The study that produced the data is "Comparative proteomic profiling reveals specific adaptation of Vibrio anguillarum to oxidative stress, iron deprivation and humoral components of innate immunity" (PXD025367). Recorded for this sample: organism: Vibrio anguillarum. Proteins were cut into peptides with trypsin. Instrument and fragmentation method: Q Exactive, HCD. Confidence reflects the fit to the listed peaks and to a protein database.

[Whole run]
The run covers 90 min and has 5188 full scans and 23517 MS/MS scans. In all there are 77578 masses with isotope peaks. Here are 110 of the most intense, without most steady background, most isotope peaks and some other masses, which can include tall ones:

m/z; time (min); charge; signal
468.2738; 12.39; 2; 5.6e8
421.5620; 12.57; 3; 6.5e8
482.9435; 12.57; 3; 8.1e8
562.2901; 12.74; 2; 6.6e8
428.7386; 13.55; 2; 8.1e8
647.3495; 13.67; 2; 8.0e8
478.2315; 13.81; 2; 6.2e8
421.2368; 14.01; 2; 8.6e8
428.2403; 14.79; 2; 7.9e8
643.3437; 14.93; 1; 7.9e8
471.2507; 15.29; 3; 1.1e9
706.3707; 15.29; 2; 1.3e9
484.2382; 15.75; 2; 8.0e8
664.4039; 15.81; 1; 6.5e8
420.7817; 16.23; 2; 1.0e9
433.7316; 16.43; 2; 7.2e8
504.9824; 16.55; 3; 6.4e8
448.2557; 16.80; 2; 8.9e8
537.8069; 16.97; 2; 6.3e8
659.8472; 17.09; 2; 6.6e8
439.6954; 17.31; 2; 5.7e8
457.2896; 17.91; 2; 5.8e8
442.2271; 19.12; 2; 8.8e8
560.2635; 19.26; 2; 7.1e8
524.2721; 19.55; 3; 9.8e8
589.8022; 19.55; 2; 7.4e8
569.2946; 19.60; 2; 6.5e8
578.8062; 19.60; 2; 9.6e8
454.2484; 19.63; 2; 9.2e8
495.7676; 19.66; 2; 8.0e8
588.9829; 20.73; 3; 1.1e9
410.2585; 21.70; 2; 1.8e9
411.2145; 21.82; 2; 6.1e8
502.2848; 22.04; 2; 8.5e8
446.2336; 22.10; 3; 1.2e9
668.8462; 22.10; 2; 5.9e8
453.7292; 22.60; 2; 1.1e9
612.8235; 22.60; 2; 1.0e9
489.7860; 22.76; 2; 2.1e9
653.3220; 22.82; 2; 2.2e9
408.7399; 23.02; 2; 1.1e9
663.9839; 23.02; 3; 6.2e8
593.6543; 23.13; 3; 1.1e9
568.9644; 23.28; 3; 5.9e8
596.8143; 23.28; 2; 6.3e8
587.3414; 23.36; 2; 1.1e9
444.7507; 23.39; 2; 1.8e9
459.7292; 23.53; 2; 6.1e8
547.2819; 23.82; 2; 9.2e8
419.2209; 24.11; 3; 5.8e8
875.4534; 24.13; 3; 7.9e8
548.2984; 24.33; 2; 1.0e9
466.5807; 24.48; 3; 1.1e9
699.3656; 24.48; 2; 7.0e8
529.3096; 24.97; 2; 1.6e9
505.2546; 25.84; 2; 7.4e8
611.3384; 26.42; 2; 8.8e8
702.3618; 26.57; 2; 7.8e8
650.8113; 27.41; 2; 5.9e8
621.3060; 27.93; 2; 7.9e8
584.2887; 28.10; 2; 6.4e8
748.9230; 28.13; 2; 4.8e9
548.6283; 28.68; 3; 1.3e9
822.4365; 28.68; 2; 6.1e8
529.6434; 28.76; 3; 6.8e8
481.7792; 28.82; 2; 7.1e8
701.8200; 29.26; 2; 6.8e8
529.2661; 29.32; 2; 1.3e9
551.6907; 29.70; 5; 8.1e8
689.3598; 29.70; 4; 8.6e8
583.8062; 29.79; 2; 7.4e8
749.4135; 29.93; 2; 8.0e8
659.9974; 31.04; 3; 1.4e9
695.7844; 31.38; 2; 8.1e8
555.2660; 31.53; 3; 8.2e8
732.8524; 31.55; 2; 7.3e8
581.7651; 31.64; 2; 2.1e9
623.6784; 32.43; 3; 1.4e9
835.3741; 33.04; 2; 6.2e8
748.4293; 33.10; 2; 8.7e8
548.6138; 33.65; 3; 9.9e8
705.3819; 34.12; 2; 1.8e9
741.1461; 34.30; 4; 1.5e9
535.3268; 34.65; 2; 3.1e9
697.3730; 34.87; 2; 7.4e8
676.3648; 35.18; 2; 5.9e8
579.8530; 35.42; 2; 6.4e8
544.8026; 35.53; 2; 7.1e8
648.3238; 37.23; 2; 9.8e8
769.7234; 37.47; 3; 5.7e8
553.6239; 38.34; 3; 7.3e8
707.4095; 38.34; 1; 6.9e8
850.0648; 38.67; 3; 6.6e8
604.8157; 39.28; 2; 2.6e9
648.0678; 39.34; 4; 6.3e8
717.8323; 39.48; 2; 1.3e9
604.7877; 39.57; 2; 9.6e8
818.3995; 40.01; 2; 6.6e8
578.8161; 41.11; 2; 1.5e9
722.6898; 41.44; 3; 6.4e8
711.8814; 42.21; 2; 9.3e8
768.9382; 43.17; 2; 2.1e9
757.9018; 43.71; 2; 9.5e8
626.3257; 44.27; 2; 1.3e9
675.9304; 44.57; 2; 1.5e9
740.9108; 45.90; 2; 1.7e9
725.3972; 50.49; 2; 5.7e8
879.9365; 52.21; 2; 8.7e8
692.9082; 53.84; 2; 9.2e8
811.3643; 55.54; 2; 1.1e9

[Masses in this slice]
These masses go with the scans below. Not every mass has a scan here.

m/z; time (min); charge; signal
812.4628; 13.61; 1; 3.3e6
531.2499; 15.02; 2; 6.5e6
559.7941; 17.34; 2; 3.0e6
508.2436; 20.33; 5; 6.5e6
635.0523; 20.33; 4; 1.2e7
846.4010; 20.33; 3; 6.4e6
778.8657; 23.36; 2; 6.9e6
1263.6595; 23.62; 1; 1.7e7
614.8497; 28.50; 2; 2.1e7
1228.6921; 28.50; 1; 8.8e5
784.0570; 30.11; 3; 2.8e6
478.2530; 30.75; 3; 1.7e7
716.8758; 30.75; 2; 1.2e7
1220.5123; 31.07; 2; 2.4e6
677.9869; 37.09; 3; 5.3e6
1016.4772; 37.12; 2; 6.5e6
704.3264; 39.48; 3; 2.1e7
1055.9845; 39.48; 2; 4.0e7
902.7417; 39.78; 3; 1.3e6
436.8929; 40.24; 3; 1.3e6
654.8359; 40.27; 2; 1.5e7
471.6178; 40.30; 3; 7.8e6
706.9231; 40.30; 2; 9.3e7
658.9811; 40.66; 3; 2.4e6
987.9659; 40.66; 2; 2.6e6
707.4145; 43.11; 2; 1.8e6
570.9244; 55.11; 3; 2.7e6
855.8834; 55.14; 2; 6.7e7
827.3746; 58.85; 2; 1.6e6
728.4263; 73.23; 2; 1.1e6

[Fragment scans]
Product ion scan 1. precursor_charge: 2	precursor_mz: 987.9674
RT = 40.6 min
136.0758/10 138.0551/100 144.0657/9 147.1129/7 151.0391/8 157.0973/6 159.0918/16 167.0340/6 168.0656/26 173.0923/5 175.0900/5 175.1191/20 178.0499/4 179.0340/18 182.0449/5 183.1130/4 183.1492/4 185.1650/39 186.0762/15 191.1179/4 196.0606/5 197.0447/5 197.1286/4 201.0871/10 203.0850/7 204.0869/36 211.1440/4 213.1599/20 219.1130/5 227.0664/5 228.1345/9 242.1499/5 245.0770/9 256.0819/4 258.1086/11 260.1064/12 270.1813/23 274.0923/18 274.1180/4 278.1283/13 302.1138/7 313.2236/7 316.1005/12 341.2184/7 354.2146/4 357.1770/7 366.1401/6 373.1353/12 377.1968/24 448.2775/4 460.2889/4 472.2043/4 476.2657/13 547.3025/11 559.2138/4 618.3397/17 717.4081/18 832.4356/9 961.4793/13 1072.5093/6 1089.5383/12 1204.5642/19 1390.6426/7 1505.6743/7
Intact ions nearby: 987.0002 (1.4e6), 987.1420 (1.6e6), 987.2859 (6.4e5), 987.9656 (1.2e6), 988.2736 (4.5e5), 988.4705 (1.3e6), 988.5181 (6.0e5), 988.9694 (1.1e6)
Identified fragments: [(159.0918, "W immonium"), (175.1191, "y1"), (185.1650, "a2"), (213.1599, "b2"), (228.1345, "VGA internal"), (242.1499, "VAA internal"), (258.1086, "GAE internal"), (270.1813, "b3"), (278.1283, "y2"), (313.2236, "a4"), (341.2184, "b4"), (357.1770, "VGAE internal"), (373.1353, "DQE internal"), (377.1968, "y3"), (472.2043, "QEDV internal"), (476.2657, "y4"), (547.3025, "y5"), (559.2138, "WDQE internal"), (618.3397, "y6"), (717.4081, "y7"), (832.4356, "y8"), (961.4793, "y9"), (1072.5093, "y10-NH3"), (1089.5383, "y10"), (1204.5642, "y11"), (1390.6426, "y12"), (1505.6743, "y13")]
Peptide call: IVGAEDWDQEDVAAVVCR
Confidence in the match: 0.99
Lower-ranked matches: none found

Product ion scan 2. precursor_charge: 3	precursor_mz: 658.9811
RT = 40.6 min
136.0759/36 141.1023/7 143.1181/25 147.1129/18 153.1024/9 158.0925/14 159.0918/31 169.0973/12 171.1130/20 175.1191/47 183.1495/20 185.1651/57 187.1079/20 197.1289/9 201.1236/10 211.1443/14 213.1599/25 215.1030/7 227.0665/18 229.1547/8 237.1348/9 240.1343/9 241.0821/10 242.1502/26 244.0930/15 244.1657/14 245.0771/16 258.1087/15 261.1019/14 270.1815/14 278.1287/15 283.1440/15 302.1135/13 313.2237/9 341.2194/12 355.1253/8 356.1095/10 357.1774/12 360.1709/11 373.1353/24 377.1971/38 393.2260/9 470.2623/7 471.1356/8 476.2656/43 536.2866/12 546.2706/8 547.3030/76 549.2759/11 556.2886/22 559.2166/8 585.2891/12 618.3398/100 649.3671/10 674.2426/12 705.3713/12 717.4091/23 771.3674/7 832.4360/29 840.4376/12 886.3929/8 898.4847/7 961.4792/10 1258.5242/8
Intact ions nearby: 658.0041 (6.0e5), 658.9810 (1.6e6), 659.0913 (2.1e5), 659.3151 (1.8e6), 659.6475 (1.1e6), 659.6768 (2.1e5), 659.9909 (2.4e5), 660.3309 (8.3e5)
The same neutral mass as scan 1, in a different charge state and at about the same time. Shared peaks include scan 1's y2, y3, y4, y5, y6, y7, y8 and y9.
Identified fragments: [(143.1181, "VA-CO internal"), (158.0925, "y1-NH3"), (159.0918, "W immonium"), (171.1130, "VA internal"), (175.1191, "y1"), (185.1651, "a2"), (187.1079, "DV-CO internal"), (213.1599, "b2"), (215.1030, "DV internal"), (227.0665, "ED-H2O internal"), (242.1502, "VAA internal"), (244.0930, "DQ internal"), (245.0771, "ED internal"), (258.1087, "QE internal"), (261.1019, "y2-NH3"), (270.1815, "b3"), (278.1287, "y2"), (302.1135, "DW internal"), (313.2237, "a4"), (341.2194, "b4"), (355.1253, "DQE-H2O internal"), (357.1774, "VGAE internal"), (360.1709, "y3-NH3"), (373.1353, "DQE internal"), (377.1971, "y3"), (470.2623, "b5"), (476.2656, "y4"), (547.3030, "y5"), (559.2166, "WDQE internal"), (585.2891, "b6"), (618.3398, "y6"), (717.4091, "y7"), (771.3674, "b7"), (832.4360, "y8"), (886.3929, "b8"), (961.4792, "y9"), (1258.5242, "b11")]
Peptide call: IVGAEDWDQEDVAAVVCR
Confidence in the match: 0.99
Lower-ranked matches: none found

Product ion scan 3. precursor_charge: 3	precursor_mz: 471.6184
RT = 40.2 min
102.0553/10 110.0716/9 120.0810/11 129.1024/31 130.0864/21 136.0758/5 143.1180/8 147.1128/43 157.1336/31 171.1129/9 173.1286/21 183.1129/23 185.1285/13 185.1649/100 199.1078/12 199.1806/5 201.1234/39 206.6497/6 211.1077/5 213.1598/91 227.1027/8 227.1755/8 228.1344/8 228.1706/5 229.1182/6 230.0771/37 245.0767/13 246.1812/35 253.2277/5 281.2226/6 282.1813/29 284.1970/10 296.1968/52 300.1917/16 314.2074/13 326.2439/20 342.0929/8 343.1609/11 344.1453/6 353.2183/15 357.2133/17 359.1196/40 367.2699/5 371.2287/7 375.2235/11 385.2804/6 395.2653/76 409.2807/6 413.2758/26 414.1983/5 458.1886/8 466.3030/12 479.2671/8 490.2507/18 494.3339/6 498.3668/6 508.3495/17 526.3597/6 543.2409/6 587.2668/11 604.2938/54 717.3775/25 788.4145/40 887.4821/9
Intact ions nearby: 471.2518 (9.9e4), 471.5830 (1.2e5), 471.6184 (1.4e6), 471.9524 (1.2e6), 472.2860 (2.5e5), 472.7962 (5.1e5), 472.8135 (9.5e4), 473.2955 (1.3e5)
Identified fragments: [(102.0553, "E immonium"), (129.1024, "y1-H2O"), (130.0864, "y1-NH3"), (143.1180, "VA-CO internal"), (147.1128, "y1"), (157.1336, "AL-CO internal"), (171.1129, "VA internal"), (173.1286, "LS-CO internal"), (183.1129, "LS-H2O internal"), (185.1285, "AL internal"), (185.1649, "a2"), (201.1234, "LS internal"), (211.1077, "EV-H2O internal"), (213.1598, "b2"), (228.1344, "LN internal"), (228.1706, "y2-H2O"), (229.1182, "EV internal"), (230.0771, "ND internal"), (245.0767, "DE internal"), (246.1812, "y2"), (282.1813, "VLS-H2O internal"), (284.1970, "IVA internal"), (296.1968, "LSI-H2O internal"), (300.1917, "VLS internal"), (314.2074, "LSI internal"), (326.2439, "b3"), (343.1609, "LND internal"), (344.1453, "DEV internal"), (357.2133, "y3-H2O"), (359.1196, "NDE internal"), (371.2287, "SIVA internal"), (375.2235, "y3"), (385.2804, "a4"), (395.2653, "b4-H2O"), (413.2758, "b4"), (414.1983, "ALND internal"), (458.1886, "NDEV internal"), (490.2507, "y4"), (498.3668, "a5"), (508.3495, "b5-H2O"), (526.3597, "b5"), (587.2668, "y5-NH3"), (604.2938, "y5"), (717.3775, "y6"), (788.4145, "y7"), (887.4821, "y8")]
Peptide call: LVLSIVALNDEVK
Confidence in the match: 0.99
Lower-ranked matches: none found

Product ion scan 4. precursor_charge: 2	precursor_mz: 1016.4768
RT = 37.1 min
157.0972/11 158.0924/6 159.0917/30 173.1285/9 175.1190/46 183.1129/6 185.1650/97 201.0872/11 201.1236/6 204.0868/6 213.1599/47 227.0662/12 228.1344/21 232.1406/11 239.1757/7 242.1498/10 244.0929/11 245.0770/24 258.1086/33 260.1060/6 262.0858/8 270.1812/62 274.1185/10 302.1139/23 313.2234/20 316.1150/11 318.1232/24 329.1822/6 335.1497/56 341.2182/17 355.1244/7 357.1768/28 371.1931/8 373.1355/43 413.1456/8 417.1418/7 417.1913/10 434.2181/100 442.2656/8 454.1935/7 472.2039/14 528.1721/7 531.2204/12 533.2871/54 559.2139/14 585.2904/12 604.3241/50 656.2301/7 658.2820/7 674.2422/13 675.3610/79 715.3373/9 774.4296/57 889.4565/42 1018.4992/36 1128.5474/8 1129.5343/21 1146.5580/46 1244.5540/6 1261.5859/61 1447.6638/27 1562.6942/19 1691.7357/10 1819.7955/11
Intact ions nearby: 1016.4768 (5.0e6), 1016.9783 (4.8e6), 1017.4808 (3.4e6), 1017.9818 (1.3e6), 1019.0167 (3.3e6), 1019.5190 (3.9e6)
Compared with scan 2, this peptide measures about 57.02 Da heavier. Shared peaks include that scan's b2, b3, b4, b6 and y1. Shifted by that mass: that scan's y2 to 335.1497, y3 to 434.2181, y4 to 533.2871, y5 to 604.3241, y6 to 675.3610.
Identified fragments: [(157.0972, "VG internal"), (158.0924, "y1-NH3"), (159.0917, "W immonium"), (175.1190, "y1"), (185.1650, "a2"), (201.0872, "AE internal"), (213.1599, "b2"), (227.0662, "ED-H2O internal"), (228.1344, "VGA internal"), (242.1498, "VAA internal"), (244.0929, "DQ internal"), (245.0770, "ED internal"), (258.1086, "QE internal"), (260.1060, "VC[Carbamidomethyl] internal"), (270.1812, "b3"), (274.1185, "DW-CO internal"), (302.1139, "DW internal"), (313.2234, "a4"), (316.1150, "AED internal"), (318.1232, "y2-NH3"), (335.1497, "y2"), (341.2182, "b4"), (355.1244, "DQE-H2O internal"), (357.1768, "VGAE internal"), (373.1355, "DQE internal"), (417.1418, "DWD internal"), (417.1913, "y3-NH3"), (434.2181, "y3"), (472.2039, "QEDV internal"), (533.2871, "y4"), (559.2139, "WDQE internal"), (585.2904, "b6"), (604.3241, "y5"), (675.3610, "y6"), (715.3373, "y12-H2O++"), (774.4296, "y7"), (889.4565, "y8"), (1018.4992, "y9"), (1128.5474, "y10-H2O"), (1129.5343, "y10-NH3"), (1146.5580, "y10"), (1244.5540, "y11-NH3"), (1261.5859, "y11"), (1447.6638, "y12"), (1562.6942, "y13"), (1691.7357, "y14"), (1819.7955, "y16")]
Peptide call: IVGAEDWDQEDVAAVVC[Carbamidomethyl]R
Confidence in the match: 0.99
Lower-ranked matches: none found

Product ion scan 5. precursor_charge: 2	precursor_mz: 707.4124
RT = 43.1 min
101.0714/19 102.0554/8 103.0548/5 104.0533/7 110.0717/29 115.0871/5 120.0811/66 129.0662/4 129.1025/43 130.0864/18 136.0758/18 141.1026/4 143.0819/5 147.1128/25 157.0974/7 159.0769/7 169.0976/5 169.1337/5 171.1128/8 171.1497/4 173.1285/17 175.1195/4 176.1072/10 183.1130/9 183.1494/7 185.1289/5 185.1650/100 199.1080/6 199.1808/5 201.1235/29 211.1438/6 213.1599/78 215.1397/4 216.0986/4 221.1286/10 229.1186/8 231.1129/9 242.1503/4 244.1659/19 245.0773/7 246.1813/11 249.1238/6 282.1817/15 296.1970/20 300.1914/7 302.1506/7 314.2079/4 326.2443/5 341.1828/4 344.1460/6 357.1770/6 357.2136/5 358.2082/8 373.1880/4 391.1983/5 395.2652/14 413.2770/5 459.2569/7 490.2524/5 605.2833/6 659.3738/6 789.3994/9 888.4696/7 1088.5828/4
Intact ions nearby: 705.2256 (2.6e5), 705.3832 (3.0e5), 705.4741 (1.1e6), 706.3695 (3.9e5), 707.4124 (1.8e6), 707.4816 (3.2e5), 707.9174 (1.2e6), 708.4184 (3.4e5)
Compared with scan 3, the neutral mass is about 0.98 Da heavier. The peaks in common include that scan's b2, b3, b4, y1, y2 and y4. Shifted by that mass: scan 3's y5 to 605.2833, y7 to 789.3994, y8 to 888.4696.
Identified fragments: [(102.0554, "E immonium"), (129.1025, "y1-H2O"), (130.0864, "y1-NH3"), (147.1128, "y1"), (185.1650, "a2"), (213.1599, "b2"), (246.1813, "y2"), (282.1817, "VLS-H2O internal"), (296.1970, "LSI-H2O internal"), (300.1914, "VLS internal"), (314.2079, "LSI internal"), (326.2443, "b3"), (344.1460, "LN[Deamidated]D internal"), (357.2136, "y3-H2O"), (395.2652, "b4-H2O"), (413.2770, "b4"), (490.2524, "y4"), (605.2833, "y5"), (789.3994, "y7"), (888.4696, "y8"), (1088.5828, "y10")]
Peptide call: LVLSIVALN[Deamidated]DEVK
Confidence in the match: 0.98
Lower-ranked matches: none found

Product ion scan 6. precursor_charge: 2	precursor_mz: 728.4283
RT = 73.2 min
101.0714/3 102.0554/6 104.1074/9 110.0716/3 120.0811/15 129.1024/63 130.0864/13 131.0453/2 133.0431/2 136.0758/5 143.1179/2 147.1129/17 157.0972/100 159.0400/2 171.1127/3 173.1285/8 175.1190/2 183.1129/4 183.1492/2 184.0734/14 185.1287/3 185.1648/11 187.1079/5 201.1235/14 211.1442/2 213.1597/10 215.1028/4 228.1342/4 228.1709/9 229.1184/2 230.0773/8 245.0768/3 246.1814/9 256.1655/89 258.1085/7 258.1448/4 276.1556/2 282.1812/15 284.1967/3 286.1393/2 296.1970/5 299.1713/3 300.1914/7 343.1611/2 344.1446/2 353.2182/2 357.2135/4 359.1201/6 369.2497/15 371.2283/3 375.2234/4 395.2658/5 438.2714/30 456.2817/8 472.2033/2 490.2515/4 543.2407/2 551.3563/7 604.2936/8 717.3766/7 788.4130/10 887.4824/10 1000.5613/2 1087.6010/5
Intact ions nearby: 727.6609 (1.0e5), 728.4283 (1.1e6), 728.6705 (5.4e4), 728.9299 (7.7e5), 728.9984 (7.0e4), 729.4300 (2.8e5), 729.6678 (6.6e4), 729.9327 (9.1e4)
Relative to scan 3, this peptide measures about 43.01 Da heavier. Shared peaks include scan 3's y1, y2, y3, y4, y5, y6, y7 and y8. Shifted by that mass: scan 3's b2 to 256.1655, b3 to 369.2497, b4 to 456.2817.
Identified fragments: [(102.0554, "E immonium"), (129.1024, "a1"), (130.0864, "y1-NH3"), (143.1179, "VA-CO internal"), (147.1129, "y1"), (157.0972, "b1"), (171.1127, "VA internal"), (173.1285, "LS-CO internal"), (183.1129, "LS-H2O internal"), (185.1287, "AL internal"), (185.1648, "VL-CO internal"), (201.1235, "LS internal"), (213.1597, "VL internal"), (228.1342, "LN internal"), (228.1709, "a2"), (229.1184, "EV internal"), (230.0773, "ND internal"), (245.0768, "DE internal"), (246.1814, "y2"), (256.1655, "b2"), (282.1812, "VLS-H2O internal"), (284.1967, "IVA internal"), (299.1713, "ALN internal"), (300.1914, "VLS internal"), (343.1611, "LND internal"), (344.1446, "DEV internal"), (357.2135, "y3-H2O"), (359.1201, "NDE internal"), (369.2497, "b3"), (371.2283, "SIVA internal"), (375.2234, "y3"), (438.2714, "b4-H2O"), (456.2817, "b4"), (472.2033, "LNDE internal"), (490.2515, "y4"), (551.3563, "b5-H2O"), (604.2936, "y5"), (717.3766, "y6"), (788.4130, "y7"), (887.4824, "y8"), (1000.5613, "y9"), (1087.6010, "y10")]
Peptide call: [Carbamyl]-LVLSIVALNDEVK
Confidence in the match: 0.90
Lower-ranked matches: none found

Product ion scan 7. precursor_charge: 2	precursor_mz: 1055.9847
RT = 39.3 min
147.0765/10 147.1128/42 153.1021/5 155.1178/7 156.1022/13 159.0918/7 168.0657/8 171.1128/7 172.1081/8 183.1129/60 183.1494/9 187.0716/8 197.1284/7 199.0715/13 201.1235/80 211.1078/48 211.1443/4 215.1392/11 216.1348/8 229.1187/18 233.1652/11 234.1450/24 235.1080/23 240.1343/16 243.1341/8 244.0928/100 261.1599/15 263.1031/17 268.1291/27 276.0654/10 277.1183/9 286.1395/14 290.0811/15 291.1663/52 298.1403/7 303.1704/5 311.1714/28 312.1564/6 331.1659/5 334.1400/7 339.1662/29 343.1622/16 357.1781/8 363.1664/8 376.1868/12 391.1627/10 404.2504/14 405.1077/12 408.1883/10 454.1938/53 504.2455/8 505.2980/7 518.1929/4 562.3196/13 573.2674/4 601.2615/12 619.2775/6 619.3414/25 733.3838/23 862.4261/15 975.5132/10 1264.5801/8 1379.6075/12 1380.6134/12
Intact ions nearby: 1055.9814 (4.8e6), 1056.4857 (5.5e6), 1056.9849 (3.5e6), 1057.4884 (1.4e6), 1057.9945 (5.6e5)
Identified fragments: [(147.1128, "y1"), (171.1128, "LG internal"), (187.0716, "AD internal"), (197.1284, "TL-H2O internal"), (201.1235, "a2"), (211.1078, "b2-H2O"), (215.1392, "TL internal"), (216.1348, "y2-H2O"), (229.1187, "b2"), (233.1652, "FL-CO internal"), (234.1450, "y2"), (235.1080, "DF-CO internal"), (243.1341, "EI internal"), (244.0928, "EN internal"), (261.1599, "FL internal"), (263.1031, "DF internal"), (268.1291, "b3-H2O"), (276.0654, "DC[Carbamidomethyl] internal"), (286.1395, "b3"), (290.0811, "C[Carbamidomethyl]E internal"), (291.1663, "y3"), (334.1400, "ADF internal"), (339.1662, "b4-H2O"), (343.1622, "VGAD internal"), (357.1781, "b4"), (376.1868, "DFL internal"), (391.1627, "GADF internal"), (404.2504, "y4"), (405.1077, "DC[Carbamidomethyl]E internal"), (454.1938, "b5-H2O"), (505.2980, "y5"), (518.1929, "LDC[Carbamidomethyl]E internal"), (562.3196, "y6"), (601.2615, "b6-H2O"), (619.2775, "b6"), (619.3414, "y7"), (733.3838, "y8"), (862.4261, "y9"), (975.5132, "y10"), (1264.5801, "y12"), (1379.6075, "y13"), (1380.6134, "y13 13C")]
Peptide call: EVGADFLDC[Carbamidomethyl]EIENGGTLGSK
Confidence in the match: 0.99
Lower-ranked matches: none found

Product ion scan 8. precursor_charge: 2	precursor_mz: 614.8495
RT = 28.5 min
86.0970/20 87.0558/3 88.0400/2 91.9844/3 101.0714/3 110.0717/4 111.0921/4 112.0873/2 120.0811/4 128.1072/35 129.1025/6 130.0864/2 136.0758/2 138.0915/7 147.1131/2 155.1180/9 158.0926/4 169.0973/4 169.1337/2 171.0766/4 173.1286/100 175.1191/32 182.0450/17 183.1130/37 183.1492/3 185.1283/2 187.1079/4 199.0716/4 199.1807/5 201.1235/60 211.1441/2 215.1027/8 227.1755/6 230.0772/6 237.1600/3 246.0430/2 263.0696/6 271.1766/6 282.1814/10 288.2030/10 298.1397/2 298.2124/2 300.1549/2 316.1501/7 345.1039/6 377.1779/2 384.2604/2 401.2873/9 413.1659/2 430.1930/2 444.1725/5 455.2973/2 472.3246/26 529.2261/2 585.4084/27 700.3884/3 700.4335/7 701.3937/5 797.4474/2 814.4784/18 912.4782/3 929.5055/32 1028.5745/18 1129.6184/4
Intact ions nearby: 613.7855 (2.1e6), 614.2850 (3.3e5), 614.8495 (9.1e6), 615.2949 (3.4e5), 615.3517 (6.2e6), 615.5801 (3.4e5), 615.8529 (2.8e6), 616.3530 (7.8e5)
Identified fragments: [(86.0970, "L/I immonium"), (87.0558, "N immonium"), (88.0400, "D immonium"), (112.0873, "R-NH3 immonium"), (158.0926, "y1-NH3"), (173.1286, "a2"), (175.1191, "y1"), (183.1130, "b2-H2O"), (185.1283, "IA internal"), (187.1079, "VD-CO internal"), (199.1807, "LL-CO internal"), (201.1235, "b2"), (215.1027, "VD internal"), (227.1755, "LL internal"), (230.0772, "DN internal"), (271.1766, "y2-NH3"), (282.1814, "b3-H2O"), (288.2030, "y2"), (298.1397, "TVD-H2O internal"), (298.2124, "IAL internal"), (300.1549, "DIA internal"), (316.1501, "TVD internal"), (345.1039, "DND internal"), (384.2604, "y3-NH3"), (401.2873, "y3"), (430.1930, "TVDN internal"), (444.1725, "VDND internal"), (455.2973, "y4-NH3"), (472.3246, "y4"), (585.4084, "y5"), (700.4335, "y6"), (797.4474, "y7-NH3"), (814.4784, "y7"), (912.4782, "y8-NH3"), (929.5055, "y8"), (1028.5745, "y9"), (1129.6184, "y10")]
Peptide call: VTVDNDIALLR
Confidence in the match: 0.99
Lower-ranked matches: none found

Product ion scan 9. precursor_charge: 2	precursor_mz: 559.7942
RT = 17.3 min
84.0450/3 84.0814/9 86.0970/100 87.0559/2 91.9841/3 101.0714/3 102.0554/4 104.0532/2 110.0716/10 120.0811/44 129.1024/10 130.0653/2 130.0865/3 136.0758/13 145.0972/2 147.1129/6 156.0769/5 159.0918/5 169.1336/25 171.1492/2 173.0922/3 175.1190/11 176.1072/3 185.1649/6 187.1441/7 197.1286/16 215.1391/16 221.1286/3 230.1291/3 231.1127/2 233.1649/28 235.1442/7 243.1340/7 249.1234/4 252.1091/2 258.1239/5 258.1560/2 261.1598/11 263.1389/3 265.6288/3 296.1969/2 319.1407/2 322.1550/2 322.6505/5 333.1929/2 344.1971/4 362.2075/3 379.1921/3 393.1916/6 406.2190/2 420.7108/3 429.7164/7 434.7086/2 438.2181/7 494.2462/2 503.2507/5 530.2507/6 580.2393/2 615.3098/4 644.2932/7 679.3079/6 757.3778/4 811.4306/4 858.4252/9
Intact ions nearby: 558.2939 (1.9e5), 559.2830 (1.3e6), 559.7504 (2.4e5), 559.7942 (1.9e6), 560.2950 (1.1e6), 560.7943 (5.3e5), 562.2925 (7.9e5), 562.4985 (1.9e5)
Identified fragments: [(86.0970, "L/I immonium"), (87.0559, "N immonium"), (104.0532, "M immonium"), (110.0716, "H immonium"), (120.0811, "F immonium"), (175.1190, "y1"), (187.1441, "TL-CO internal"), (197.1286, "TL-H2O internal"), (215.1391, "TL internal"), (221.1286, "FT-CO internal"), (231.1127, "FT-H2O internal"), (233.1649, "a2"), (249.1234, "FT internal"), (252.1091, "NH internal"), (261.1598, "b2"), (265.6288, "y4++"), (322.6505, "y5++"), (344.1971, "b3-H2O"), (362.2075, "b3"), (379.1921, "y6++"), (393.1916, "y3"), (420.7108, "y7-H2O++"), (429.7164, "y7++"), (494.2462, "y8-H2O++"), (503.2507, "y8++"), (530.2507, "y4"), (644.2932, "y5"), (757.3778, "y6"), (858.4252, "y7")]
Peptide call: IFTLNHSMR
Confidence in the match: 0.99
Lower-ranked matches: none found

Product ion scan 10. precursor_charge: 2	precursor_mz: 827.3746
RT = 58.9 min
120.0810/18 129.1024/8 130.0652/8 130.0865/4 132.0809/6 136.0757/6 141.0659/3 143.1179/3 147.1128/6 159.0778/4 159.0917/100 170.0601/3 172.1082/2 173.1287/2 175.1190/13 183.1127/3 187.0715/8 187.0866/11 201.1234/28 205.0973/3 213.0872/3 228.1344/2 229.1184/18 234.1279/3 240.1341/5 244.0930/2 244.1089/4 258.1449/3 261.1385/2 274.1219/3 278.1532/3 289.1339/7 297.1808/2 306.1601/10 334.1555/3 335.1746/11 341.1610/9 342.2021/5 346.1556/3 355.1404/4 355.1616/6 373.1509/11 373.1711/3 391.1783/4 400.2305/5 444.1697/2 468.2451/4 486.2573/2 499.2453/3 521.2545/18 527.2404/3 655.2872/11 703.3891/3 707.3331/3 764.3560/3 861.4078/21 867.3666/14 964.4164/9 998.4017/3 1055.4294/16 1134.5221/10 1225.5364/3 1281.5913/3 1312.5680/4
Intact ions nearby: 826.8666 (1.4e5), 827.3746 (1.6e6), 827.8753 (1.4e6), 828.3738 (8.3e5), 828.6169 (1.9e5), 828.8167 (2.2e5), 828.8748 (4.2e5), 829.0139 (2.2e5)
Identified fragments: [(120.0810, "F immonium"), (129.1024, "y1-H2O"), (130.0865, "y1-NH3"), (147.1128, "y1"), (159.0778, "a2"), (159.0917, "W immonium"), (187.0715, "b2"), (205.0973, "FG internal"), (244.1089, "GW internal"), (274.1219, "GLC internal"), (278.1532, "y2"), (306.1601, "WF-CO internal"), (334.1555, "WF internal"), (335.1746, "y3"), (341.1610, "PGW internal"), (355.1404, "b3-H2O"), (373.1509, "b3"), (391.1783, "WFG internal"), (444.1697, "CPGW internal"), (521.2545, "y4"), (527.2404, "PGWW internal"), (707.3331, "y5"), (764.3560, "y6"), (861.4078, "y7"), (964.4164, "y8"), (1134.5221, "y10"), (1281.5913, "y11")]
Peptide call: GEWFGLCPGWWGMK
Confidence in the match: 0.99
Lower-ranked matches: none found

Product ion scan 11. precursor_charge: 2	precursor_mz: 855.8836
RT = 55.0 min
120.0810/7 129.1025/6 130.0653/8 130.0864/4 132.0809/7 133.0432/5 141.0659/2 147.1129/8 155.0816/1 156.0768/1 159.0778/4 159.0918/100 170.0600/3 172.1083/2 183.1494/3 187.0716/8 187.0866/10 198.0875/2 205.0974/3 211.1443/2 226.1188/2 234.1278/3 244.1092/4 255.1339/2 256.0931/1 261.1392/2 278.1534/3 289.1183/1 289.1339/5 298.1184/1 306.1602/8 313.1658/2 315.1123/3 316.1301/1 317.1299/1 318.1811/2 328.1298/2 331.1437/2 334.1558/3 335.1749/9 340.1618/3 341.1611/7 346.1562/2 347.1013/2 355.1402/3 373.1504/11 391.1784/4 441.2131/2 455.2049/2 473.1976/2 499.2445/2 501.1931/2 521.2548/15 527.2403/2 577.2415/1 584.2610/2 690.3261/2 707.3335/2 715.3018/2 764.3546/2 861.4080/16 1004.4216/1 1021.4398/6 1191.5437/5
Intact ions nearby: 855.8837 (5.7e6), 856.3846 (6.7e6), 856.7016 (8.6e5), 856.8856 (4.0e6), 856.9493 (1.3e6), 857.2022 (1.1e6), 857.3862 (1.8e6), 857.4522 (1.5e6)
Compared with scan 10, this peptide measures about 57.02 Da heavier. The peaks in common include that scan's b3, y1, y2, y3, y4, y5, y6 and y7. Shifted by that mass: that scan's y8 to 1021.4398, y10 to 1191.5437.
Identified fragments: [(120.0810, "F immonium"), (129.1025, "y1-H2O"), (130.0864, "y1-NH3"), (133.0432, "C(cam) immonium"), (147.1129, "y1"), (155.0816, "PG internal"), (159.0778, "a2"), (159.0918, "W immonium"), (187.0716, "b2"), (205.0974, "FG internal"), (244.1092, "GW internal"), (278.1534, "y2"), (298.1184, "EW-H2O internal"), (306.1602, "WF-CO internal"), (315.1123, "C[Carbamidomethyl]PG internal"), (316.1301, "EW internal"), (318.1811, "FGL internal"), (331.1437, "GLC[Carbamidomethyl] internal"), (334.1558, "WF internal"), (335.1749, "y3"), (341.1611, "PGW internal"), (355.1402, "b3-H2O"), (373.1504, "b3"), (391.1784, "WFG internal"), (501.1931, "C[Carbamidomethyl]PGW internal"), (521.2548, "y4"), (527.2403, "PGWW internal"), (577.2415, "b5"), (584.2610, "PGWWG internal"), (690.3261, "b6"), (707.3335, "y5"), (715.3018, "PGWWGM internal"), (764.3546, "y6"), (861.4080, "y7"), (1004.4216, "b9"), (1021.4398, "y8"), (1191.5437, "y10")]
Peptide call: GEWFGLC[Carbamidomethyl]PGWWGMK
Confidence in the match: 0.99
Lower-ranked matches: none found

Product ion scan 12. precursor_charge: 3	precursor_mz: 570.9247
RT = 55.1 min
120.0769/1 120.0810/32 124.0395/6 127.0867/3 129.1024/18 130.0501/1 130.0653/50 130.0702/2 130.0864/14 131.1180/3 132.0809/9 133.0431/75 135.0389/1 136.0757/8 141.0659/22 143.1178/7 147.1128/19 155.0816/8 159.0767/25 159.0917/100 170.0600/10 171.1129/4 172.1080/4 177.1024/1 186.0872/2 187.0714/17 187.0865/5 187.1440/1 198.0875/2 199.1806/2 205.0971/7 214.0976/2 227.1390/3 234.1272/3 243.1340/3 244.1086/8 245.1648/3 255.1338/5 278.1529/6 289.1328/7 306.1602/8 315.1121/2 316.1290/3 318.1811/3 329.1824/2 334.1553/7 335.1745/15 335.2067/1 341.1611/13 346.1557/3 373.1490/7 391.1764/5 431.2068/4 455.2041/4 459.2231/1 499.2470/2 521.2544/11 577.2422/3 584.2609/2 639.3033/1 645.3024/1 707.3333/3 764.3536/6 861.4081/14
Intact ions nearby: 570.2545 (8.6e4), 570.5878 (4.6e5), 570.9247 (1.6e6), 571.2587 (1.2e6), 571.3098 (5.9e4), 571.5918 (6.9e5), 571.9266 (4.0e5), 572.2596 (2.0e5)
Same neutral mass as scan 11, at another charge and at about the same time. Shared peaks include that scan's b5, y1, y2, y3, y4, y5, y6 and y7.
Identified fragments: [(120.0810, "F immonium"), (127.0867, "PG-CO internal"), (129.1024, "y1-H2O"), (130.0864, "y1-NH3"), (133.0431, "C(cam) immonium"), (143.1178, "GL-CO internal"), (147.1128, "y1"), (155.0816, "PG internal"), (159.0767, "a2"), (159.0917, "W immonium"), (171.1129, "GL internal"), (177.1024, "FG-CO internal"), (187.0714, "b2"), (205.0971, "FG internal"), (244.1086, "GW internal"), (278.1529, "y2"), (306.1602, "WF-CO internal"), (315.1121, "C[Carbamidomethyl]PG internal"), (316.1290, "EW internal"), (318.1811, "FGL internal"), (334.1553, "WF internal"), (335.1745, "y3"), (341.1611, "PGW internal"), (373.1490, "b3"), (391.1764, "WFG internal"), (431.2068, "y7++"), (521.2544, "y4"), (577.2422, "b5"), (584.2609, "PGWWG internal"), (707.3333, "y5"), (764.3536, "y6"), (861.4081, "y7")]
Peptide call: GEWFGLC[Carbamidomethyl]PGWWGMK
Confidence in the match: 0.99
Lower-ranked matches: none found

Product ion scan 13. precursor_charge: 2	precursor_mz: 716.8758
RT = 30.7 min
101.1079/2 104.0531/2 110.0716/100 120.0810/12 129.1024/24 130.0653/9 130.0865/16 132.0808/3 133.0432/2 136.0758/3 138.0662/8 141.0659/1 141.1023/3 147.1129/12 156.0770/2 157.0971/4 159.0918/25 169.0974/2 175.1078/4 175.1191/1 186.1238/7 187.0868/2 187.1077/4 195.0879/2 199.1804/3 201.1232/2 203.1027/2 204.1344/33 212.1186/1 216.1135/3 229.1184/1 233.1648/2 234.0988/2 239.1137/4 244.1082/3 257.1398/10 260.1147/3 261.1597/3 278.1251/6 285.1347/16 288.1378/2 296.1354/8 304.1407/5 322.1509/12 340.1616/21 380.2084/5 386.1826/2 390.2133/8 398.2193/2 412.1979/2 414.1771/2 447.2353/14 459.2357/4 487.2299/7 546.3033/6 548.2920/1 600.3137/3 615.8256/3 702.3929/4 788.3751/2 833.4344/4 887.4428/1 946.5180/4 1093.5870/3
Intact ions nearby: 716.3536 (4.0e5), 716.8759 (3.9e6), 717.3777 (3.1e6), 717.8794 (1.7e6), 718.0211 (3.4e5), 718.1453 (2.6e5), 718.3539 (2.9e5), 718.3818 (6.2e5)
Identified fragments: [(101.1079, "K immonium"), (104.0531, "M immonium"), (110.0716, "H immonium"), (120.0810, "F immonium"), (129.1024, "y1-H2O"), (130.0865, "y1-NH3"), (147.1129, "y1"), (157.0971, "GV internal"), (159.0918, "W immonium"), (175.1078, "a2"), (186.1238, "y2-H2O"), (187.1077, "y2-NH3"), (203.1027, "b2"), (204.1344, "y2"), (216.1135, "GW-CO internal"), (233.1648, "FL-CO internal"), (239.1137, "TH internal"), (244.1082, "GW internal"), (257.1398, "HF-CO internal"), (261.1597, "FL internal"), (285.1347, "HF internal"), (288.1378, "MGV internal"), (322.1509, "b3-H2O"), (340.1616, "b3"), (386.1826, "THF internal"), (390.2133, "y3"), (398.2193, "HFL internal"), (447.2353, "y4"), (459.2357, "a4"), (487.2299, "b4"), (546.3033, "y5"), (600.3137, "b5"), (615.8256, "y11++"), (702.3929, "y7"), (788.3751, "b7"), (833.4344, "y8"), (887.4428, "b8"), (946.5180, "y9"), (1093.5870, "y10")]
Peptide call: TTHFLMGVVGWGK
Confidence in the match: 0.99
Lower-ranked matches: none found

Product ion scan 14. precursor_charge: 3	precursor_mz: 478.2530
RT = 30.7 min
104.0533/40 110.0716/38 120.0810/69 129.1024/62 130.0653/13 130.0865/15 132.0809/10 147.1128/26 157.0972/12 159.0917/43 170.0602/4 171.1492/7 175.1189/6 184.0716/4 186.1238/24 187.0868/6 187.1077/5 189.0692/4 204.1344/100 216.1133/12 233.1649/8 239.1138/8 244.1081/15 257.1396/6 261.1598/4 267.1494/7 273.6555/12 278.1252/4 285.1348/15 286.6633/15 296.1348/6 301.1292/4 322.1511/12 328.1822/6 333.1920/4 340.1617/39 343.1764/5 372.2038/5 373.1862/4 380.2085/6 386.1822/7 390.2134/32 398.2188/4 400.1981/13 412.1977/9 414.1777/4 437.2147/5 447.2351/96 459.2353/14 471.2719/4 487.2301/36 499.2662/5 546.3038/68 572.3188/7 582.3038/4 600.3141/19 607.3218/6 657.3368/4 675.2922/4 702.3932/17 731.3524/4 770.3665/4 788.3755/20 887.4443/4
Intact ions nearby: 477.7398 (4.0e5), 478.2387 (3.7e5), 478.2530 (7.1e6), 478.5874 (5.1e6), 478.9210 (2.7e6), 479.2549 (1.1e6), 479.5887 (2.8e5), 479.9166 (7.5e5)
Same neutral mass as scan 13, at another charge and at about the same time. Recurring here: scan 13's b7, b8, y1, y2, y3, y4, y5 and y7.
Identified fragments: [(104.0533, "M immonium"), (110.0716, "H immonium"), (120.0810, "F immonium"), (129.1024, "y1-H2O"), (130.0865, "y1-NH3"), (147.1128, "y1"), (157.0972, "GV internal"), (159.0917, "W immonium"), (186.1238, "y2-H2O"), (187.1077, "y2-NH3"), (189.0692, "MG internal"), (204.1344, "y2"), (216.1133, "GW-CO internal"), (233.1649, "FL-CO internal"), (239.1138, "TH internal"), (244.1081, "GW internal"), (257.1396, "HF-CO internal"), (261.1598, "FL internal"), (273.6555, "y5++"), (285.1348, "HF internal"), (301.1292, "GWG internal"), (322.1511, "b3-H2O"), (340.1617, "b3"), (343.1764, "VGW internal"), (372.2038, "y3-H2O"), (373.1862, "y3-NH3"), (386.1822, "THF internal"), (390.2134, "y3"), (398.2188, "HFL internal"), (400.1981, "VGWG internal"), (447.2351, "y4"), (459.2353, "a4"), (487.2301, "b4"), (499.2662, "THFL internal"), (546.3038, "y5"), (572.3188, "a5"), (582.3038, "b5-H2O"), (600.3141, "b5"), (702.3932, "y7"), (731.3524, "b6"), (770.3665, "b7-H2O"), (788.3755, "b7"), (887.4443, "b8")]
Peptide call: TTHFLMGVVGWGK
Confidence in the match: 0.99
Lower-ranked matches: none found

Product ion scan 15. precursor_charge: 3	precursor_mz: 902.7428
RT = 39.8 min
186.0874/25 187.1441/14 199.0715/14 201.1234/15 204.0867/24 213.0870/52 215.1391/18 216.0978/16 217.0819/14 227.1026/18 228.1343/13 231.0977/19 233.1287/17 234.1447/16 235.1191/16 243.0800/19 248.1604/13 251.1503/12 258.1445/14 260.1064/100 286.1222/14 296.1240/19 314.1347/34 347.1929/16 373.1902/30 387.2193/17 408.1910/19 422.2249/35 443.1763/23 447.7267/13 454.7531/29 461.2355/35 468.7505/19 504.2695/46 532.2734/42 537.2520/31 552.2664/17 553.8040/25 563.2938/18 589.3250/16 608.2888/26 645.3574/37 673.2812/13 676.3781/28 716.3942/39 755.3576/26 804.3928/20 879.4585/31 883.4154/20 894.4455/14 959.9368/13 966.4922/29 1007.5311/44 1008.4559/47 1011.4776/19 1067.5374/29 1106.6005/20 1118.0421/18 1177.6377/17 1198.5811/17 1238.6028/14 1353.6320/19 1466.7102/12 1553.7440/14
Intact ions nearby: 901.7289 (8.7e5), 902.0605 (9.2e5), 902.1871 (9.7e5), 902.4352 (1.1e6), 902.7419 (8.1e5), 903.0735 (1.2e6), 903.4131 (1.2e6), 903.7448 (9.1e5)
Identified fragments: [(213.0870, "b2"), (248.1604, "y2"), (296.1240, "b3-H2O"), (314.1347, "b3"), (408.1910, "y3"), (443.1763, "b4"), (673.2812, "b6-H2O"), (804.3928, "y7"), (959.9368, "y17++"), (1008.4559, "y18++")]
Peptide call: PDTEFTPPELDASSFHMGPELC[Carbamidomethyl]TK
Confidence in the match: 0.90
Lower-ranked matches: none found

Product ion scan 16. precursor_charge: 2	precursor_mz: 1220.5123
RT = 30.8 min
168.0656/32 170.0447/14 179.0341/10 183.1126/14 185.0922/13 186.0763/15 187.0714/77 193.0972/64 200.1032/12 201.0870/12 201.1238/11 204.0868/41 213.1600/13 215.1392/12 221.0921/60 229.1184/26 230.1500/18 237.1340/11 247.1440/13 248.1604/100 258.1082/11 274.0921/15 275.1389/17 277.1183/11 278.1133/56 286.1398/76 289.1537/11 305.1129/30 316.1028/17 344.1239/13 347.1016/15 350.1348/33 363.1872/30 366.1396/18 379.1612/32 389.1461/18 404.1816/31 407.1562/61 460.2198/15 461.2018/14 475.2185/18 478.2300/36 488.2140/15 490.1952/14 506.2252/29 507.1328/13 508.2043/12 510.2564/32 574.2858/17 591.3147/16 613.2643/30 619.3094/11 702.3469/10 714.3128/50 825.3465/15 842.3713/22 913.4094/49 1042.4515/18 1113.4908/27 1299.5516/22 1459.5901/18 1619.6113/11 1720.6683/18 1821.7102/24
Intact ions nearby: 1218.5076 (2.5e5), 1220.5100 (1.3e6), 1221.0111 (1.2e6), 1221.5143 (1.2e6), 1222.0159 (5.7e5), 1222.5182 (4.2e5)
Identified fragments: [(193.0972, "a2"), (221.0921, "b2"), (230.1500, "y2-H2O"), (248.1604, "y2"), (258.1082, "GEA internal"), (286.1398, "GEV internal"), (347.1016, "C[Carbamidomethyl]GE internal"), (350.1348, "b3"), (363.1872, "y3"), (507.1328, "C[Carbamidomethyl]C[Carbamidomethyl]GE internal"), (510.2564, "y4"), (1299.5516, "y11")]
Peptide call: YGEVLTTC[Carbamidomethyl]C[Carbamidomethyl]GEAEAQTC[Carbamidomethyl]FDTK
Confidence in the match: 0.60
Lower-ranked matches: none found

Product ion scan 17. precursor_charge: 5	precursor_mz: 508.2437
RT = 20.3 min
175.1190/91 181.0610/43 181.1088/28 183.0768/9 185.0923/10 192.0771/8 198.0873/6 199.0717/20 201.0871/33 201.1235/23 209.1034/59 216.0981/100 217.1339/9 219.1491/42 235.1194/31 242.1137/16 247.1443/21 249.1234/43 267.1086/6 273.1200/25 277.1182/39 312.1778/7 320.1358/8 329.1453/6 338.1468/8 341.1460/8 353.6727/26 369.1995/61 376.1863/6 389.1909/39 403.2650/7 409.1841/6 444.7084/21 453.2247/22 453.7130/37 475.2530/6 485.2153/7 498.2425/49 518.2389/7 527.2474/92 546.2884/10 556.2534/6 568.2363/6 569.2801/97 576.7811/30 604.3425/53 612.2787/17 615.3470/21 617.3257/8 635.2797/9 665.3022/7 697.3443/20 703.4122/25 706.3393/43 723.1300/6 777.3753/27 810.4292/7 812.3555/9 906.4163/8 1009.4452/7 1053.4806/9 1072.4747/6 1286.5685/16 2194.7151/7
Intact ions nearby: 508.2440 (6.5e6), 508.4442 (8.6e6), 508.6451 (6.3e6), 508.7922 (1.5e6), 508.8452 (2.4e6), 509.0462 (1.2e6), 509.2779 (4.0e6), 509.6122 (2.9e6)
Identified fragments: [(175.1190, "y1"), (181.1088, "AH-CO internal"), (183.0768, "AE-H2O internal"), (198.0873, "b2-H2O"), (199.0717, "b2-NH3"), (201.0871, "AE internal"), (209.1034, "AH internal"), (216.0981, "b2"), (219.1491, "VF-CO internal"), (247.1443, "VF internal"), (249.1234, "FE-CO internal"), (267.1086, "HE internal"), (273.1200, "b3"), (277.1182, "FE internal"), (312.1778, "y2"), (320.1358, "EAH-H2O internal"), (338.1468, "EAH internal"), (353.6727, "y6++"), (369.1995, "y3"), (376.1863, "VFE internal"), (389.1909, "y7++"), (409.1841, "EAHA internal"), (444.7084, "y8-H2O++"), (453.7130, "y8++"), (475.2530, "EVVF internal"), (485.2153, "FEAH internal"), (498.2425, "y4"), (518.2389, "y9-H2O++"), (527.2474, "y9++"), (569.2801, "y5"), (576.7811, "y10++"), (612.2787, "PFHET internal"), (706.3393, "y6"), (777.3753, "y7"), (906.4163, "y8"), (1053.4806, "y9"), (1286.5685, "b12")]
Peptide call: SQGTTPFHETAEVVFEAHAEGHR
Confidence in the match: 0.99
Lower-ranked matches: none found

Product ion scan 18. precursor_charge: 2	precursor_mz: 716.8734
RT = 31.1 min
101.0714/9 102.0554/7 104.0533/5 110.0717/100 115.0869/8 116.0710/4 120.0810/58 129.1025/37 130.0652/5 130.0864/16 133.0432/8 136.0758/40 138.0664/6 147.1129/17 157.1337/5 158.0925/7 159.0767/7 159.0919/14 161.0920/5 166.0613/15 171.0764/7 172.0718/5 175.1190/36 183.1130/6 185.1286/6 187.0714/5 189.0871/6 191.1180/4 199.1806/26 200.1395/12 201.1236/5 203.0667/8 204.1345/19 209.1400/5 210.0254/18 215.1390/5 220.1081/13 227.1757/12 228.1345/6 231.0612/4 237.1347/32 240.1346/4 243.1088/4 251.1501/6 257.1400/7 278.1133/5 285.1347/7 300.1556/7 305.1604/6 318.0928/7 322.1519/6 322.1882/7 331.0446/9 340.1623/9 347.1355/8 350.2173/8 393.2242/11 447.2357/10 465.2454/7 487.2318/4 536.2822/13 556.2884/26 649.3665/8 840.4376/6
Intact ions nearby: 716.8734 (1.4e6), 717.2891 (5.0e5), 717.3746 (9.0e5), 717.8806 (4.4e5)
The same precursor as scan 13 and at about the same time. Recurring here: that scan's b3, b4, y1, y2 and y4.
Identified fragments: [(104.0533, "M immonium"), (110.0717, "H immonium"), (120.0810, "F immonium"), (129.1025, "y1-H2O"), (130.0864, "y1-NH3"), (147.1129, "y1"), (159.0919, "W immonium"), (204.1345, "y2"), (322.1519, "b3-H2O"), (340.1623, "b3"), (447.2357, "y4"), (465.2454, "y9-NH3++"), (487.2318, "b4")]
Peptide call: TTHFLMGVVGWGK
Confidence in the match: 0.70
Lower-ranked matches: none found

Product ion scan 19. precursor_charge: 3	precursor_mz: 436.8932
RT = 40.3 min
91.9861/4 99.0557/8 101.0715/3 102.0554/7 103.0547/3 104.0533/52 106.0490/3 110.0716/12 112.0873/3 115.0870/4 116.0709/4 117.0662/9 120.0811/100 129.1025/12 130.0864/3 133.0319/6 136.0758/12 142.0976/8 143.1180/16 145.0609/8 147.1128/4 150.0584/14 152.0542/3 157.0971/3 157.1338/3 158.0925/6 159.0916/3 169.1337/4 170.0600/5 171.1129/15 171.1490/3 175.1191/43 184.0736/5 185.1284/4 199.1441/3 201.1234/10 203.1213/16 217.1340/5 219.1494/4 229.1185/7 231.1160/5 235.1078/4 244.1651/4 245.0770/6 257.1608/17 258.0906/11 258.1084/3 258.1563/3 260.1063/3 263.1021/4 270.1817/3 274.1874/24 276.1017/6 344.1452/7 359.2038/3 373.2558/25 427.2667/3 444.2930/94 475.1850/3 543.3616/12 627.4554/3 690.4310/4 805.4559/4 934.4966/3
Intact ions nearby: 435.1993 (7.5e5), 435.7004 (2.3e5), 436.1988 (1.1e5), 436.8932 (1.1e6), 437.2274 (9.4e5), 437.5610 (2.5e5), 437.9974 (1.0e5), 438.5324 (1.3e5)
Identified fragments: [(102.0554, "E immonium"), (104.0533, "M immonium"), (112.0873, "R-NH3 immonium"), (117.0662, "a2"), (120.0811, "F immonium"), (143.1180, "VA-CO internal"), (145.0609, "b2"), (158.0925, "y1-NH3"), (171.1129, "VA internal"), (171.1490, "VV-CO internal"), (175.1191, "y1"), (199.1441, "VV internal"), (201.1234, "VE-CO internal"), (203.1213, "MV-CO internal"), (229.1185, "VE internal"), (231.1160, "MV internal"), (235.1078, "DF-CO internal"), (245.0770, "ED internal"), (257.1608, "y2-NH3"), (258.0906, "b3-H2O"), (263.1021, "DF internal"), (270.1817, "VAV internal"), (274.1874, "y2"), (276.1017, "b3"), (344.1452, "VED internal"), (373.2558, "y3"), (427.2667, "y4-NH3"), (444.2930, "y4"), (475.1850, "MVED internal"), (543.3616, "y5"), (690.4310, "y6"), (805.4559, "y7"), (934.4966, "y8")]
Peptide call: GSMVEDFVAVVR
Confidence in the match: 0.99
Lower-ranked matches: none found

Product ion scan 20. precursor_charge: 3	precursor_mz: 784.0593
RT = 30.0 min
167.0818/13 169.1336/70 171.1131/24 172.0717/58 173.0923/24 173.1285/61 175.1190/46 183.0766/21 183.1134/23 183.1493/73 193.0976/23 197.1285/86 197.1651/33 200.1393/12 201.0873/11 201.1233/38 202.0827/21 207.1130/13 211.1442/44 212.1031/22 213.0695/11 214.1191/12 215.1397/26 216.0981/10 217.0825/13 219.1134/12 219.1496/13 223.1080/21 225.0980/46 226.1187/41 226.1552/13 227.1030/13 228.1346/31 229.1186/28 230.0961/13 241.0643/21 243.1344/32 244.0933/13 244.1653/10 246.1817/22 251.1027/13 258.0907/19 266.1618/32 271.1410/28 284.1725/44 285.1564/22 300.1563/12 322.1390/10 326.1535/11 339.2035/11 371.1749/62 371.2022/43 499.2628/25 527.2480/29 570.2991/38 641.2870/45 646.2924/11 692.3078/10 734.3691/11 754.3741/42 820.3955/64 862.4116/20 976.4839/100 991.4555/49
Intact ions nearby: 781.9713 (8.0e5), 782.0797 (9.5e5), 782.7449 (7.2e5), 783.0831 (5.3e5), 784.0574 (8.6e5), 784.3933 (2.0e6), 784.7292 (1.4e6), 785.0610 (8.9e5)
Identified fragments: [(214.1191, "GVG internal"), (230.0961, "a2"), (258.0907, "b2"), (266.1618, "y2-H2O"), (271.1410, "NGV internal"), (284.1725, "y2"), (285.1564, "ING internal"), (300.1563, "GLE internal"), (322.1390, "GYT internal"), (371.1749, "b3"), (371.2022, "y3"), (499.2628, "y4"), (570.2991, "y5"), (692.3078, "b6"), (820.3955, "y7"), (862.4116, "b8"), (976.4839, "y9"), (991.4555, "b9")]
Peptide call: C[Carbamidomethyl]PLGYTGLEINGVGVSYAQSHK
Confidence in the match: 0.99
Lower-ranked matches: none found

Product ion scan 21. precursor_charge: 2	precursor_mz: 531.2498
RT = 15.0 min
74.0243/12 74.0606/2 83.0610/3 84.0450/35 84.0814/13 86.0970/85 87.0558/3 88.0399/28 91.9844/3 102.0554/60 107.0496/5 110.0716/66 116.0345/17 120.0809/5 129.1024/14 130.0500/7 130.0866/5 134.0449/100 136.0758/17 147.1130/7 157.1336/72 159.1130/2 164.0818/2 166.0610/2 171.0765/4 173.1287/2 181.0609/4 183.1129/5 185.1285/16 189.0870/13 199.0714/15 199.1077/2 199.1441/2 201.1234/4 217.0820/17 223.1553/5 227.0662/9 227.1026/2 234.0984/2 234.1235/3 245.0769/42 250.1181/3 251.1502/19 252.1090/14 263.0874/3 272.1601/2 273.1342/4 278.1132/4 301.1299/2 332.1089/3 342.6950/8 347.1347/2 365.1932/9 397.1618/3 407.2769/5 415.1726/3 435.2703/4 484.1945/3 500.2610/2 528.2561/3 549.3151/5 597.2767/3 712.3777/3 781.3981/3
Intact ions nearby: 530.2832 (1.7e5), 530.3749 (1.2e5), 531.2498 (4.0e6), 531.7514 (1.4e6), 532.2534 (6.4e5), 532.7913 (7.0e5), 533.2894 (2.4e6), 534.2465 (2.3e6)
Identified fragments: [(84.0450, "E-H2O immonium"), (86.0970, "L/I immonium"), (87.0558, "N immonium"), (88.0399, "D immonium"), (102.0554, "E immonium"), (110.0716, "H immonium"), (116.0345, "y1-H2O"), (134.0449, "y1"), (136.0758, "Y immonium"), (157.1336, "a2"), (185.1285, "b2"), (189.0870, "SE-CO internal"), (199.0714, "SE-H2O internal"), (217.0820, "SE internal"), (223.1553, "LH-CO internal"), (245.0769, "y2-H2O"), (250.1181, "NY-CO internal"), (251.1502, "LH internal"), (252.1090, "HN internal"), (263.0874, "y2"), (278.1132, "NY internal"), (332.1089, "y3-H2O"), (365.1932, "LHN internal"), (407.2769, "a4"), (415.1726, "HNY internal"), (435.2703, "b4"), (528.2561, "LHNY internal"), (549.3151, "b5"), (712.3777, "b6"), (781.3981, "b7-H2O")]
Peptide call: AILHNYSED
Confidence in the match: 0.99
Lower-ranked matches: none found

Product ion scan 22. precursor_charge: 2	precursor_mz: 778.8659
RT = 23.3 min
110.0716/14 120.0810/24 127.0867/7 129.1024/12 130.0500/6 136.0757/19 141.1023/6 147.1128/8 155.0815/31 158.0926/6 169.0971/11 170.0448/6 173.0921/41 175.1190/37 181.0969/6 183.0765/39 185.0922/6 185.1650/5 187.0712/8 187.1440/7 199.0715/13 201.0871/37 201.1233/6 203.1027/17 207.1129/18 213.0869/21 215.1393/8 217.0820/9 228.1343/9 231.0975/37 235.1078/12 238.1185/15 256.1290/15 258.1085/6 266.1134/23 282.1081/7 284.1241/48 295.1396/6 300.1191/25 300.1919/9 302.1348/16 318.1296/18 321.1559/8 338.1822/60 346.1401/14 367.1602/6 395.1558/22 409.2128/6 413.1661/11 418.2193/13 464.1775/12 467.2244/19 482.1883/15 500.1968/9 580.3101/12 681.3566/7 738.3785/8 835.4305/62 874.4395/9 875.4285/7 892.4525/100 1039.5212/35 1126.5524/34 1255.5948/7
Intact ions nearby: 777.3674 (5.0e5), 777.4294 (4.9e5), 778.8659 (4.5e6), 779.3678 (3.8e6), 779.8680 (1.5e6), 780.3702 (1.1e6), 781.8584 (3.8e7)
Identified fragments: [(120.0810, "F immonium"), (127.0867, "GP-CO internal"), (136.0757, "Y immonium"), (155.0815, "GP internal"), (158.0926, "y1-NH3"), (173.0921, "a2"), (175.1190, "y1"), (183.0765, "b2-H2O"), (187.1440, "TI-CO internal"), (199.0715, "ES-H2O internal"), (201.0871, "b2"), (203.1027, "TE-CO internal"), (207.1129, "SF-CO internal"), (213.0869, "TE-H2O internal"), (215.1393, "TI internal"), (217.0820, "ES internal"), (231.0975, "TE internal"), (235.1078, "SF internal"), (238.1185, "PGT-H2O internal"), (256.1290, "PGT internal"), (284.1241, "b3-H2O"), (300.1191, "TES-H2O internal"), (302.1348, "b3"), (318.1296, "TES internal"), (321.1559, "y2-NH3"), (338.1822, "y2"), (409.2128, "y7-H2O++"), (413.1661, "b4-H2O"), (418.2193, "y7++"), (467.2244, "y3"), (500.1968, "b5-H2O"), (580.3101, "y4"), (681.3566, "y5"), (738.3785, "y6"), (835.4305, "y7"), (874.4395, "y8-H2O"), (875.4285, "y8-NH3"), (892.4525, "y8"), (1039.5212, "y9"), (1126.5524, "y10"), (1255.5948, "y11")]
Peptide call: EATESFGPGTIEYR
Confidence in the match: 0.99
Lower-ranked matches: none found

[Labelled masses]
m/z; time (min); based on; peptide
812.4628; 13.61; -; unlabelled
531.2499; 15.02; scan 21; AILHNYSED
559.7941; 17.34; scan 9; IFTLNHSMR
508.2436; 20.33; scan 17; SQGTTPFHETAEVVFEAHAEGHR
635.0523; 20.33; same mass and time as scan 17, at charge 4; SQGTTPFHETAEVVFEAHAEGHR
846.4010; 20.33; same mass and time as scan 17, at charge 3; SQGTTPFHETAEVVFEAHAEGHR
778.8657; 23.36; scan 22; EATESFGPGTIEYR
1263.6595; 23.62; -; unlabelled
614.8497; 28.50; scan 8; VTVDNDIALLR
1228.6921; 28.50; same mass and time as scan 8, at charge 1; VTVDNDIALLR
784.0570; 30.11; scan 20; C[Carbamidomethyl]PLGYTGLEINGVGVSYAQSHK
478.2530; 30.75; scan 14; TTHFLMGVVGWGK
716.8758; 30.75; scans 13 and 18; TTHFLMGVVGWGK
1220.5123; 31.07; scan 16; YGEVLTTC[Carbamidomethyl]C[Carbamidomethyl]GEAEAQTC[Carbamidomethyl]FDTK (uncertain)
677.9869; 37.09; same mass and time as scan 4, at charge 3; IVGAEDWDQEDVAAVVC[Carbamidomethyl]R
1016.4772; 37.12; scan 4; IVGAEDWDQEDVAAVVC[Carbamidomethyl]R
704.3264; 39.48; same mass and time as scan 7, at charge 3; EVGADFLDC[Carbamidomethyl]EIENGGTLGSK
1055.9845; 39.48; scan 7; EVGADFLDC[Carbamidomethyl]EIENGGTLGSK
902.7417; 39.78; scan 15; PDTEFTPPELDASSFHMGPELC[Carbamidomethyl]TK
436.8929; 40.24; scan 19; GSMVEDFVAVVR
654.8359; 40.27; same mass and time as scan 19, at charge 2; GSMVEDFVAVVR
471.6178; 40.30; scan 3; LVLSIVALNDEVK
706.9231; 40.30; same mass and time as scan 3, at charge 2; LVLSIVALNDEVK
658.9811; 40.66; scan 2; IVGAEDWDQEDVAAVVCR
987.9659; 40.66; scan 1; IVGAEDWDQEDVAAVVCR
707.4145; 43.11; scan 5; LVLSIVALN[Deamidated]DEVK
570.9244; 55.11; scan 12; GEWFGLC[Carbamidomethyl]PGWWGMK
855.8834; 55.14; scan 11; GEWFGLC[Carbamidomethyl]PGWWGMK
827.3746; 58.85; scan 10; GEWFGLCPGWWGMK
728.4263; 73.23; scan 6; [Carbamyl]-LVLSIVALNDEVK